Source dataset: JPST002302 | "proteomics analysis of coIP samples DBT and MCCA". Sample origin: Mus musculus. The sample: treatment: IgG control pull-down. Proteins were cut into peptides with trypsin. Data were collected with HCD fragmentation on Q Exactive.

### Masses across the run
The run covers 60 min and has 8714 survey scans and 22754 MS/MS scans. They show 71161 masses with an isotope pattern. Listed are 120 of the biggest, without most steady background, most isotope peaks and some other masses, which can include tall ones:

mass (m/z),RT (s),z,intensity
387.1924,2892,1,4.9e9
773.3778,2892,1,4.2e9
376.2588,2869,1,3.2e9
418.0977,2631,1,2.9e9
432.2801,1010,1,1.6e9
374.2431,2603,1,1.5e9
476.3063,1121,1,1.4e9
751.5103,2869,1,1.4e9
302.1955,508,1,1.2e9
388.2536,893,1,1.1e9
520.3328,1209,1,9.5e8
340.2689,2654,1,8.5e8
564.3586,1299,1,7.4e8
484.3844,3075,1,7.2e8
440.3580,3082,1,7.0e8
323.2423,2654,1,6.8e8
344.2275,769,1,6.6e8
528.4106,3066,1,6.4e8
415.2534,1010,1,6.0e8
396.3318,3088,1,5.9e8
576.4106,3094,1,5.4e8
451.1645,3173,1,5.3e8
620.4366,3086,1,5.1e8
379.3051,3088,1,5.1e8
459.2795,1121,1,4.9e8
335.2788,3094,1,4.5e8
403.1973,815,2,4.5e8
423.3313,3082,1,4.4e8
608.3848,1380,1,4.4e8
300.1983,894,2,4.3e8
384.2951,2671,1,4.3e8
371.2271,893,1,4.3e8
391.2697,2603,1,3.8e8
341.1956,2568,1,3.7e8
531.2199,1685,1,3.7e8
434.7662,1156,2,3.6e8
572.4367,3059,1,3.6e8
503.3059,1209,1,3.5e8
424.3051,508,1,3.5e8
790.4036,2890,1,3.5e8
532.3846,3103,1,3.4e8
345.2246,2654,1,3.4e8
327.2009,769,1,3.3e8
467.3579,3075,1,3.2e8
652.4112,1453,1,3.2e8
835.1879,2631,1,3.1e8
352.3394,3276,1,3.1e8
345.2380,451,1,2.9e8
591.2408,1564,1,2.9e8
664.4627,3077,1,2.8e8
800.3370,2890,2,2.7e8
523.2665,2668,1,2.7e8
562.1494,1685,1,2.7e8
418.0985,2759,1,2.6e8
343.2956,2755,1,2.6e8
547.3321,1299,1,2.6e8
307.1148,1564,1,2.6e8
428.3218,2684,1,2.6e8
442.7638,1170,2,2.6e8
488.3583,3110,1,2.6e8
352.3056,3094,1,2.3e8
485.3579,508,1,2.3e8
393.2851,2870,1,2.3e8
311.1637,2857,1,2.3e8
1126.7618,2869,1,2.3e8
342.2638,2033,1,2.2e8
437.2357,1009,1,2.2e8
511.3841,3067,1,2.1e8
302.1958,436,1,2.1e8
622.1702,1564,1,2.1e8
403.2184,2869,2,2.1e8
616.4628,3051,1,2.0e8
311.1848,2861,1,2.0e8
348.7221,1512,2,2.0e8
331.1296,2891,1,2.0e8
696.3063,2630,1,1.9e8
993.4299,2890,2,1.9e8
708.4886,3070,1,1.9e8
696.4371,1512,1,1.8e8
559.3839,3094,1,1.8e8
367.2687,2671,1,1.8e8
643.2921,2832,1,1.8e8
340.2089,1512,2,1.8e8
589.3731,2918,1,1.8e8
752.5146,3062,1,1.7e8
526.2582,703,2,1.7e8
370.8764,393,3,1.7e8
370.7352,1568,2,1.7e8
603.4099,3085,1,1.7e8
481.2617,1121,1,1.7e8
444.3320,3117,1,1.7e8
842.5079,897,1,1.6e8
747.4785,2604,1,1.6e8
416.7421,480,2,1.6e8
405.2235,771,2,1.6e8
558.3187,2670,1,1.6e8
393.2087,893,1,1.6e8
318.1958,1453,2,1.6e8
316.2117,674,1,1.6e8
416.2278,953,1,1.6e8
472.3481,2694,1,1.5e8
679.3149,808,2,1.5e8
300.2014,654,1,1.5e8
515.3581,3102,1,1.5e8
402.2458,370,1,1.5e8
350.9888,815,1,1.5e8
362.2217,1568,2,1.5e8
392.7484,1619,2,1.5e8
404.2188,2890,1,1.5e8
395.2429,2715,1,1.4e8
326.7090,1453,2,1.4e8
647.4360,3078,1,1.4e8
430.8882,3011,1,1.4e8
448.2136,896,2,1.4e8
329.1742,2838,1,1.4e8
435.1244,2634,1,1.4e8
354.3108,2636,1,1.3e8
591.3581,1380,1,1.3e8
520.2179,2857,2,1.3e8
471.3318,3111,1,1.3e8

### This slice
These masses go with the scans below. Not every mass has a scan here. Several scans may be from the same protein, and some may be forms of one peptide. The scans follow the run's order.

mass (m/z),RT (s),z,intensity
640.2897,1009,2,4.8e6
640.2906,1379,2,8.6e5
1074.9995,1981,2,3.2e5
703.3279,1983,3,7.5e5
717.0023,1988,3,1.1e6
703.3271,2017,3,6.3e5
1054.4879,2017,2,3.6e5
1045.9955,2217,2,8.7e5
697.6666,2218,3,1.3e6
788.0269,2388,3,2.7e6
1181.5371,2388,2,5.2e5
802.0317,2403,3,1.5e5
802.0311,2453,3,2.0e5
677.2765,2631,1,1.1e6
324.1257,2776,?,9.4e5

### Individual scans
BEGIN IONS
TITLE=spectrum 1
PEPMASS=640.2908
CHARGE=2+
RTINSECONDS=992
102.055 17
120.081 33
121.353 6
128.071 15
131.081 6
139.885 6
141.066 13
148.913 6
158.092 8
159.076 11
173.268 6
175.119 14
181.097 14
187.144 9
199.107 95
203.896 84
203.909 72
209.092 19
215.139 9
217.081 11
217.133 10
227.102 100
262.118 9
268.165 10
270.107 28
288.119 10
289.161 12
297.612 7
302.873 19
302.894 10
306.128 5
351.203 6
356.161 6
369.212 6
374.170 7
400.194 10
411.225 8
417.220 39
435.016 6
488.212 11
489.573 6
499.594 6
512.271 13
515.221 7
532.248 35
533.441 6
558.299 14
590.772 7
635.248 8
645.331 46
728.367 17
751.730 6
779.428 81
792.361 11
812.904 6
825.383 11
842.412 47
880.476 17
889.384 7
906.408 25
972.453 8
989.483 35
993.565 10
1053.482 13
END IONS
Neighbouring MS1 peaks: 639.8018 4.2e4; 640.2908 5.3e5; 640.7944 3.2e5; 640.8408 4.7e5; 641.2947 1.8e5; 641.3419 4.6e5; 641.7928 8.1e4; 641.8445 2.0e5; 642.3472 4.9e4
Candidate peptides:
#1 [Delta:H(2)C(2)]-EAFNM[Oxidation]IDQNR (prob. 0.80)
Protein: Myosin regulatory light chain 12B (Myl12b, Q3THE2) (or a close relative), if the peptide is right
Annotation: [(102.055, "immonium E"), (120.081, "immonium F"), (128.071, "a1"), (158.092, "y1-NH3"), (175.119, "y1"), (199.107, "a2"), (209.092, "b2-H2O"), (227.102, "b2"), (262.118, "int FN"), (289.161, "y2"), (356.161, "b3-H2O"), (374.170, "b3"), (400.194, "y3-NH3"), (417.220, "y3"), (488.212, "b4"), (515.221, "y4-NH3"), (532.248, "y4"), (635.248, "b5"), (645.331, "y5"), (728.367, "y6-CH4SO"), (792.361, "y6"), (842.412, "y7-CH4SO"), (889.384, "y7-NH3"), (906.408, "y7"), (989.483, "y8-CH4SO"), (1053.482, "y8")]

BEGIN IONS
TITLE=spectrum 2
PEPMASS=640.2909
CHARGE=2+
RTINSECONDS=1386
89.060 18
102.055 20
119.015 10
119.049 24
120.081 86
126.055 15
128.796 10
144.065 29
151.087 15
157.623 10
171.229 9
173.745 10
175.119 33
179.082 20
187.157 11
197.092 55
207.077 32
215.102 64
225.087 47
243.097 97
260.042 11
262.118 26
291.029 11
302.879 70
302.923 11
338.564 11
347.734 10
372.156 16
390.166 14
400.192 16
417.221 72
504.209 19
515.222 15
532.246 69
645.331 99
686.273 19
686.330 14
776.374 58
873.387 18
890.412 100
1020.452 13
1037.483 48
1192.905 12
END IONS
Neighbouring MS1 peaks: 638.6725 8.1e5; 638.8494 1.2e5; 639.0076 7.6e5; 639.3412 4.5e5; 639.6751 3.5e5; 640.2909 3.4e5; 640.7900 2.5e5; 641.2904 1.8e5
Candidate peptides:
#1 [Acetyl]-EAFNMIDQNR (prob. 0.85)
Protein: Myosin regulatory light chain 12B (Myl12b, Q3THE2) (or a close relative)
Annotation: [(102.055, "immonium E"), (120.081, "immonium F"), (144.065, "a1"), (175.119, "y1"), (215.102, "a2"), (225.087, "b2-H2O"), (243.097, "b2"), (262.118, "int FN"), (372.156, "b3-H2O"), (390.166, "b3"), (400.192, "y3-NH3"), (417.221, "y3"), (504.209, "b4"), (515.222, "y4-NH3"), (532.246, "y4"), (645.331, "y5"), (776.374, "y6"), (873.387, "y7-NH3"), (890.412, "y7"), (1020.452, "y8-NH3"), (1037.483, "y8")]

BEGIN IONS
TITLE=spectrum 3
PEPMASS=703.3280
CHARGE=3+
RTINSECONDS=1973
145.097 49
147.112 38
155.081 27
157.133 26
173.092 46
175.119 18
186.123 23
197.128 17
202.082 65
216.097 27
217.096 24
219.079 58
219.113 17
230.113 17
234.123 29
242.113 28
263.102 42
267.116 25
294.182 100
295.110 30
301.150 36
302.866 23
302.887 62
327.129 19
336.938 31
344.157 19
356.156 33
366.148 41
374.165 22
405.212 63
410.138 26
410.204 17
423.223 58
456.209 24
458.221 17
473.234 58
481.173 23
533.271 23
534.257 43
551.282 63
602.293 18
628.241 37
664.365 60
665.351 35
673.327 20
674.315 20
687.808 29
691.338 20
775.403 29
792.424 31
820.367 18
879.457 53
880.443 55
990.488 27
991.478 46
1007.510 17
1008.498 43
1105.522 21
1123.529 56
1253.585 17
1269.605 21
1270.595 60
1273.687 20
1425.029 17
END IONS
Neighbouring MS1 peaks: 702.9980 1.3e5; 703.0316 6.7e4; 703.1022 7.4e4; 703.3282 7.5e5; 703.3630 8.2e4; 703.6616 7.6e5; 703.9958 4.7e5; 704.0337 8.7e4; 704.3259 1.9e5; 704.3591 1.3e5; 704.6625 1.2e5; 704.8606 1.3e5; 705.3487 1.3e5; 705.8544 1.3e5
Candidate peptides:
#1 ATSNVFAM[Oxidation]FDQ[Deamidated]SQIQEFK (prob. 0.95)
Protein: Myosin regulatory light chain 12B (Myl12b, Q3THE2) (or a close relative)
Annotation: [(145.097, "a2"), (147.112, "y1"), (155.081, "b2-H2O"), (173.092, "b2"), (202.082, "int SN"), (216.097, "int SQ"), (219.079, "int AM[Oxidation]"), (219.113, "int FA"), (242.113, "b3-H2O"), (263.102, "int FD"), (267.116, "int M[Oxidation]F-CO"), (294.182, "y2"), (295.110, "int M[Oxidation]F"), (301.150, "int SNV"), (356.156, "b4-H2O"), (366.148, "int FAM[Oxidation]"), (374.165, "b4"), (405.212, "y3-H2O"), (410.138, "int M[Oxidation]FD"), (423.223, "y3"), (456.209, "b5-NH3"), (458.221, "int Q[Deamidated]SQI"), (473.234, "b5"), (481.173, "int AM[Oxidation]FD"), (533.271, "y4-H2O"), (534.257, "y4-NH3"), (551.282, "y4"), (602.293, "b6-H2O"), (664.365, "y5"), (673.327, "b7-H2O"), (674.315, "b7-NH3"), (691.338, "b7"), (775.403, "y6-NH3"), (792.424, "y6"), (820.367, "b8-H2O"), (879.457, "y7"), (990.488, "y8-H2O"), (991.478, "y8-NH3"), (1008.498, "y8"), (1105.522, "y9-H2O"), (1123.529, "y9"), (1270.595, "y10")]

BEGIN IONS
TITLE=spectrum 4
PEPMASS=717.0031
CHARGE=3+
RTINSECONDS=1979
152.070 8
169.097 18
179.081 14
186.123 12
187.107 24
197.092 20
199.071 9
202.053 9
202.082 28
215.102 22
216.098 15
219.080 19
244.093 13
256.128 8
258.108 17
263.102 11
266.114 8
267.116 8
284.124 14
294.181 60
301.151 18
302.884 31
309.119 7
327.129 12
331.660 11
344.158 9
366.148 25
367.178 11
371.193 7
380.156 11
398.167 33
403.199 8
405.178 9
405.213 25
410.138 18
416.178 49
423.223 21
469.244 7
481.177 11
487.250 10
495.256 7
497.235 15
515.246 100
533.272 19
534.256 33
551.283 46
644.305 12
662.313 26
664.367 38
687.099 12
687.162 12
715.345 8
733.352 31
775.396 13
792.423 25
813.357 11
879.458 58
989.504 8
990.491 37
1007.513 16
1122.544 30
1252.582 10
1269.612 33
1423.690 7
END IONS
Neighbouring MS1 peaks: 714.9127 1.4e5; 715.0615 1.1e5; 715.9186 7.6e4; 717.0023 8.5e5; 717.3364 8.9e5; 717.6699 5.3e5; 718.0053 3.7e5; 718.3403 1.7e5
Relative to scan 3, the neutral mass is about 41.03 Da heavier. Recurring here: that scan's y2, y3, y4, y5, y6 and y7.
Candidate peptides:
#1 [Acetyl]-ATSNVFAM[Oxidation]FDQSQIQEFK (prob. 0.90)
Protein: Myosin regulatory light chain 12B (Myl12b, Q3THE2) (or a close relative)
Annotation: [(187.107, "a2"), (197.092, "b2-H2O"), (202.082, "int SN"), (215.102, "b2"), (216.098, "int QS"), (219.080, "int AM[Oxidation]"), (244.093, "int DQ"), (258.108, "int QE"), (263.102, "int FD"), (284.124, "b3-H2O"), (294.181, "y2"), (301.151, "int SNV"), (344.158, "int QSQ"), (366.148, "int FAM[Oxidation]"), (371.193, "int IQE"), (398.167, "b4-H2O"), (405.178, "int QEF"), (405.213, "y3-H2O"), (410.138, "int M[Oxidation]FD"), (416.178, "b4"), (423.223, "y3"), (481.177, "int AM[Oxidation]FD"), (487.250, "a5"), (495.256, "y8-H2O^2"), (497.235, "b5-H2O"), (515.246, "b5"), (533.272, "y4-H2O"), (534.256, "y4-NH3"), (551.283, "y4"), (644.305, "b6-H2O"), (662.313, "b6"), (664.367, "y5"), (715.345, "b7-H2O"), (733.352, "b7"), (775.396, "y6-NH3"), (792.423, "y6"), (879.458, "y7"), (989.504, "y8-H2O"), (990.491, "y8-NH3"), (1007.513, "y8"), (1122.544, "y9"), (1252.582, "y10-NH3"), (1269.612, "y10"), (1423.690, "y12-CH4SO")]

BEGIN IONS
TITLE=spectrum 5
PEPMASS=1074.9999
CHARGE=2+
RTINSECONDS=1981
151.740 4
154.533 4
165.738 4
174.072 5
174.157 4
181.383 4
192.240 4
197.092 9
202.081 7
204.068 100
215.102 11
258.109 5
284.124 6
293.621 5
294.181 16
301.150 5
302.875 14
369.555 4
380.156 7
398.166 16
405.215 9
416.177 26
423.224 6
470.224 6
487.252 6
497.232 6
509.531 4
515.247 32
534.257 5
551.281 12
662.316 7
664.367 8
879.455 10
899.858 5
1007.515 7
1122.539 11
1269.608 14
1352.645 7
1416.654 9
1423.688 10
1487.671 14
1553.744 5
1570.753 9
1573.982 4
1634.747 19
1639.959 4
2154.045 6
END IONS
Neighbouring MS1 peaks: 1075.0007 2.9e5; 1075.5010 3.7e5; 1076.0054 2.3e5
The same neutral mass as scan 4, at another charge and at about the same time. Recurring here: scan 4's y2, y3, y4, y5, y7, y8, y9 and y10.
Candidate peptides:
#1 [Acetyl]-ATSNVFAM[Oxidation]FDQSQIQEFK (prob. 0.85)
Protein: Myosin regulatory light chain 12B (Myl12b, Q3THE2) (or a close relative)
Annotation: [(197.092, "b2-H2O"), (202.081, "int SN"), (215.102, "b2"), (258.109, "int QE"), (284.124, "b3-H2O"), (294.181, "y2"), (301.150, "int SNV"), (398.166, "b4-H2O"), (405.215, "y3-H2O"), (416.177, "b4"), (423.224, "y3"), (487.252, "a5"), (497.232, "b5-H2O"), (515.247, "b5"), (534.257, "y4-NH3"), (551.281, "y4"), (662.316, "b6"), (664.367, "y5"), (879.455, "y7"), (1007.515, "y8"), (1122.539, "y9"), (1269.608, "y10"), (1352.645, "y11-CH4SO"), (1416.654, "y11"), (1423.688, "y12-CH4SO"), (1487.671, "y12"), (1570.753, "y13-CH4SO"), (1634.747, "y13")]

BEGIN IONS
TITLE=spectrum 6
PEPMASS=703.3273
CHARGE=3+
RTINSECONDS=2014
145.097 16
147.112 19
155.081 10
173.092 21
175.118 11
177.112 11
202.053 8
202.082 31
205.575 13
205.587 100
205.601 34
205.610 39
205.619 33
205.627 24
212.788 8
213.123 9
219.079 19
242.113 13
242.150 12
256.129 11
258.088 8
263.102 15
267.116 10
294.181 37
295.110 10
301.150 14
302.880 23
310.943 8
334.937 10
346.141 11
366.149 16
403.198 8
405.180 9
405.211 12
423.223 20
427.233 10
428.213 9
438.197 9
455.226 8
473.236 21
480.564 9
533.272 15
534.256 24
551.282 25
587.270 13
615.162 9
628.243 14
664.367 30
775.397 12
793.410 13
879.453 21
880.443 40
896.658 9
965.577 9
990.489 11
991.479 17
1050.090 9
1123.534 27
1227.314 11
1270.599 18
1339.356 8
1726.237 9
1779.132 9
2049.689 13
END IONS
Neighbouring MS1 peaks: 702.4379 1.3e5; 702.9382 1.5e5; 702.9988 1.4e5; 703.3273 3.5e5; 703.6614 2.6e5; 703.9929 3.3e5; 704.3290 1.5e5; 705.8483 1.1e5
Same precursor as scan 3. A modification may sit on another residue here, which would move the fragments between the two sites. The peaks in common include that scan's b5, y1, y2, y3, y4, y5, y9 and y10.
Candidate peptides:
#1 ATSNVFAM[Oxidation]FDQSQ[Deamidated]IQEFK (prob. 0.98)
Protein: Myosin regulatory light chain 12B (Myl12b, Q3THE2) (or a close relative)
Annotation: [(145.097, "a2"), (147.112, "y1"), (155.081, "b2-H2O"), (173.092, "b2"), (242.113, "b3-H2O"), (294.181, "y2"), (301.150, "int SNV"), (366.149, "int FAM[Oxidation]"), (405.180, "int QEF"), (405.211, "y3-H2O"), (423.223, "y3"), (455.226, "b5-H2O"), (473.236, "b5"), (533.272, "y4-H2O"), (534.256, "y4-NH3"), (551.282, "y4"), (664.367, "y5"), (775.397, "y6-H2O"), (793.410, "y6"), (880.443, "y7"), (990.489, "y8-H2O"), (991.479, "y8-NH3"), (1123.534, "y9"), (1270.599, "y10")]

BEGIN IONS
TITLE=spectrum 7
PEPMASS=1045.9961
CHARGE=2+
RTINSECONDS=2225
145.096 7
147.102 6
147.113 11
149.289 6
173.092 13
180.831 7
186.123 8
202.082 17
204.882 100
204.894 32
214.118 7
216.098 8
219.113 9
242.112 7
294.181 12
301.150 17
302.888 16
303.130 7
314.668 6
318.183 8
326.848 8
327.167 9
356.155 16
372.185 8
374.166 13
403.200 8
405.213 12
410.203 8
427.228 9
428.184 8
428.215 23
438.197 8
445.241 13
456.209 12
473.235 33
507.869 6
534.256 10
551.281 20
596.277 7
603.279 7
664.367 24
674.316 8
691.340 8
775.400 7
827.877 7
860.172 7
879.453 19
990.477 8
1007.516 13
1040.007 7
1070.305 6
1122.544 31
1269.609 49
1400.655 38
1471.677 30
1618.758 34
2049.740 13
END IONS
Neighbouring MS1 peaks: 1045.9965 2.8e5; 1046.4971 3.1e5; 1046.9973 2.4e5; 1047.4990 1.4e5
Against scan 6, the neutral mass is about 16.98 Da lighter. Recurring here: scan 6's b2, b5, y1, y2, y4 and y5.
Candidate peptides:
#1 ATSNVFAMFDQSQIQEFK (prob. 0.99)
Protein: Myosin regulatory light chain 12B (Myl12b, Q3THE2) (or a close relative)
Annotation: [(145.096, "a2"), (147.113, "y1"), (173.092, "b2"), (186.123, "int NV-CO"), (202.082, "int SN"), (214.118, "int NV"), (216.098, "int QS"), (219.113, "int FA"), (242.112, "b3-H2O"), (294.181, "y2"), (301.150, "int SNV"), (303.130, "int TSN"), (318.183, "int VFA"), (356.155, "b4-H2O"), (374.166, "b4"), (405.213, "y3-H2O"), (445.241, "a5"), (456.209, "b5-NH3"), (473.235, "b5"), (534.256, "y4-NH3"), (551.281, "y4"), (603.279, "b6-NH3"), (664.367, "y5"), (674.316, "b7-NH3"), (691.340, "b7"), (775.400, "y6-NH3"), (879.453, "y7"), (990.477, "y8-NH3"), (1007.516, "y8"), (1122.544, "y9"), (1269.609, "y10"), (1400.655, "y11"), (1471.677, "y12"), (1618.758, "y13")]

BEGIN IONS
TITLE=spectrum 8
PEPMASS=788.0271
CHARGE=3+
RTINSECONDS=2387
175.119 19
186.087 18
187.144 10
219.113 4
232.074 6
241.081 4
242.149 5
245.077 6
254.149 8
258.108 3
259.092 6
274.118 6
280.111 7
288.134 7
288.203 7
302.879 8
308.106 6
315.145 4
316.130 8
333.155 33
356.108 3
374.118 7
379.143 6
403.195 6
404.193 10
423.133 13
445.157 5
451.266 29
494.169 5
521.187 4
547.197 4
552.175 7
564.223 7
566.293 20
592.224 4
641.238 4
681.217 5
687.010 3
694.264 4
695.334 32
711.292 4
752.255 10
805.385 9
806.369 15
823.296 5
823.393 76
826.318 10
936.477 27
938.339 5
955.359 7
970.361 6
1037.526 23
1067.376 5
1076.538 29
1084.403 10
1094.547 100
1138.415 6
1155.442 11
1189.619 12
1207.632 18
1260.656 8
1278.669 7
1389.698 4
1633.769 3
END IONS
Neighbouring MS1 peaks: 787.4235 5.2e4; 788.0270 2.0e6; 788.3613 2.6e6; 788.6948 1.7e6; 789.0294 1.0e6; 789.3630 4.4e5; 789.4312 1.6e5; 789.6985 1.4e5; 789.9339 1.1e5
Candidate peptides:
#1 NAFAC[Carbamidomethyl]FDEEAIGTIQEDYLR (prob. 0.99)
Protein: a variant or close relative of Myosin regulatory light chain 12B (Myl12b, Q3THE2)
Annotation: [(175.119, "y1"), (186.087, "b2"), (219.113, "int AF"), (232.074, "int AC[Carbamidomethyl]"), (241.081, "int EE-H2O"), (242.149, "int IQ"), (245.077, "int DE"), (258.108, "int QE"), (259.092, "int EE"), (280.111, "int C[Carbamidomethyl]F-CO"), (288.203, "y2"), (308.106, "int C[Carbamidomethyl]F"), (315.145, "b3-H2O"), (316.130, "b3-NH3"), (333.155, "b3"), (356.108, "int DEE-H2O"), (374.118, "int DEE"), (379.143, "int FAC[Carbamidomethyl]"), (403.195, "y6-H2O^2"), (404.193, "b4"), (423.133, "int C[Carbamidomethyl]FD"), (445.157, "int DEEA"), (451.266, "y3"), (494.169, "int AC[Carbamidomethyl]FD"), (521.187, "int FDEE"), (547.197, "b5-NH3"), (552.175, "int C[Carbamidomethyl]FDE"), (564.223, "b5"), (566.293, "y4"), (694.264, "b6-NH3"), (695.334, "y5"), (711.292, "b6"), (805.385, "y6-H2O"), (806.369, "y6-NH3"), (823.393, "y6"), (826.318, "b7"), (936.477, "y7"), (938.339, "b8-NH3"), (955.359, "b8"), (1037.526, "y8"), (1067.376, "b9-NH3"), (1076.538, "y9-H2O"), (1084.403, "b9"), (1094.547, "y9"), (1138.415, "b10-NH3"), (1155.442, "b10"), (1189.619, "y10-H2O"), (1207.632, "y10"), (1260.656, "y11-H2O"), (1278.669, "y11"), (1389.698, "y12-H2O"), (1633.769, "y14-H2O")]

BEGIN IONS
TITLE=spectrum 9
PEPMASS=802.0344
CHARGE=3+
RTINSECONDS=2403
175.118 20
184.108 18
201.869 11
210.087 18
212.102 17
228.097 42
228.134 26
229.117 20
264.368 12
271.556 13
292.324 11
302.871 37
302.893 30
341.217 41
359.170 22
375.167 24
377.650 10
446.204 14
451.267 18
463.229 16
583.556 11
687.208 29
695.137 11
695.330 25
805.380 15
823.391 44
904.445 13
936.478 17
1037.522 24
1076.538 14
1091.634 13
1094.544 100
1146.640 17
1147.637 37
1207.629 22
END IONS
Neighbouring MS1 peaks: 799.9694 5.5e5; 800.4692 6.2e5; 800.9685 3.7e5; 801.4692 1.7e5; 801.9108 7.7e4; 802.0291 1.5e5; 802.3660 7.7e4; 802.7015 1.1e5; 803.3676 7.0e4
Relative to scan 8, this peptide measures about 42.02 Da heavier. Shared peaks include that scan's y1, y3, y5, y6, y7, y8, y9 and y10. Shifted by that mass: that scan's b4 to 446.204.
Candidate peptides:
#1 [Acetyl]-NAFAC[Carbamidomethyl]FDEEAIGTIQEDYLR (prob. 0.85)
Protein: a variant or close relative of Myosin regulatory light chain 12B (Myl12b, Q3THE2)
Annotation: [(175.118, "y1"), (210.087, "b2-H2O"), (228.097, "b2"), (375.167, "b3"), (446.204, "b4"), (451.267, "y3"), (695.330, "y5"), (805.380, "y6-H2O"), (823.391, "y6"), (936.478, "y7"), (1037.522, "y8"), (1076.538, "y9-H2O"), (1094.544, "y9"), (1207.629, "y10")]

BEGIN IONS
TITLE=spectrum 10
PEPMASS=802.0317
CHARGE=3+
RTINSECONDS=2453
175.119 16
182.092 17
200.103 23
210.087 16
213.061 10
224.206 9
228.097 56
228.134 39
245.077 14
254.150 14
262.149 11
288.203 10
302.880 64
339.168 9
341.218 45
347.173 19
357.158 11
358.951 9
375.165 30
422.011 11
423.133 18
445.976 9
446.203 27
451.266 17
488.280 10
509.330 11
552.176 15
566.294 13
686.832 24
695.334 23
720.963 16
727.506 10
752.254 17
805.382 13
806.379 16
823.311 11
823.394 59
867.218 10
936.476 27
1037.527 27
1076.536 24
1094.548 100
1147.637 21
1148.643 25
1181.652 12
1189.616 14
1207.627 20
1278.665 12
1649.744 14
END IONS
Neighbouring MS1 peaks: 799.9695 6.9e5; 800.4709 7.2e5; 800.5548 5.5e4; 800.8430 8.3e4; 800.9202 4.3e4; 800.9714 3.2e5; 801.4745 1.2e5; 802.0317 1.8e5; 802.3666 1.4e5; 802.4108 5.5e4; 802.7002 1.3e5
The same precursor as scan 9. Recurring here: scan 9's y1, y3, y5, y6, y7, y8, y9 and y10.
Candidate peptides:
#1 [Acetyl]-NAFAC[Carbamidomethyl]FDEEAIGTIQEDYLR (prob. 0.85)
Protein: a variant or close relative of Myosin regulatory light chain 12B (Myl12b, Q3THE2)
Annotation: [(175.119, "y1"), (200.103, "a2"), (210.087, "b2-H2O"), (228.097, "b2"), (245.077, "int DE"), (288.203, "y2"), (339.168, "y5-H2O^2"), (347.173, "a3"), (357.158, "b3-H2O"), (375.165, "b3"), (423.133, "int C[Carbamidomethyl]FD"), (446.203, "b4"), (451.266, "y3"), (552.176, "int C[Carbamidomethyl]FDE"), (566.294, "y4"), (695.334, "y5"), (805.382, "y6-H2O"), (823.394, "y6"), (936.476, "y7"), (1037.527, "y8"), (1076.536, "y9-H2O"), (1094.548, "y9"), (1189.616, "y10-H2O"), (1207.627, "y10"), (1278.665, "y11")]

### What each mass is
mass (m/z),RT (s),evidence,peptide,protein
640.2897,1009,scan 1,[Delta:H(2)C(2)]-EAFNM[Oxidation]IDQNR (uncertain),"Myl12b (or a close relative), if the peptide is right"
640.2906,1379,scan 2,[Acetyl]-EAFNMIDQNR,Myl12b (or a close relative)
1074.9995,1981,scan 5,[Acetyl]-ATSNVFAM[Oxidation]FDQSQIQEFK,Myl12b (or a close relative)
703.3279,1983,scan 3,ATSNVFAM[Oxidation]FDQ[Deamidated]SQIQEFK,Myl12b (or a close relative)
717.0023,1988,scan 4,[Acetyl]-ATSNVFAM[Oxidation]FDQSQIQEFK,Myl12b (or a close relative)
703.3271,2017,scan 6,ATSNVFAM[Oxidation]FDQSQ[Deamidated]IQEFK,Myl12b (or a close relative)
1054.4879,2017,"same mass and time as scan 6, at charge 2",ATSNVFAM[Oxidation]FDQSQ[Deamidated]IQEFK,Myl12b (or a close relative)
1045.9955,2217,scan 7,ATSNVFAMFDQSQIQEFK,Myl12b (or a close relative)
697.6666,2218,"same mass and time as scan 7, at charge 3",ATSNVFAMFDQSQIQEFK,Myl12b (or a close relative)
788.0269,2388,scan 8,NAFAC[Carbamidomethyl]FDEEAIGTIQEDYLR,a variant or close relative of Myl12b
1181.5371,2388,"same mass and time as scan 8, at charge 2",NAFAC[Carbamidomethyl]FDEEAIGTIQEDYLR,a variant or close relative of Myl12b
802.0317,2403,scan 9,[Acetyl]-NAFAC[Carbamidomethyl]FDEEAIGTIQEDYLR,a variant or close relative of Myl12b
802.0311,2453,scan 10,[Acetyl]-NAFAC[Carbamidomethyl]FDEEAIGTIQEDYLR,a variant or close relative of Myl12b
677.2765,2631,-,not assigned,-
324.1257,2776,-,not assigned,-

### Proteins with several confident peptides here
- Scans 2, 3, 4, 5, 6, 7, 8, 9 and 10: 3 peptides of Myosin regulatory light chain 12B (Myl12b, Q3THE2) or of its close relatives. Scan 1 may belong here too.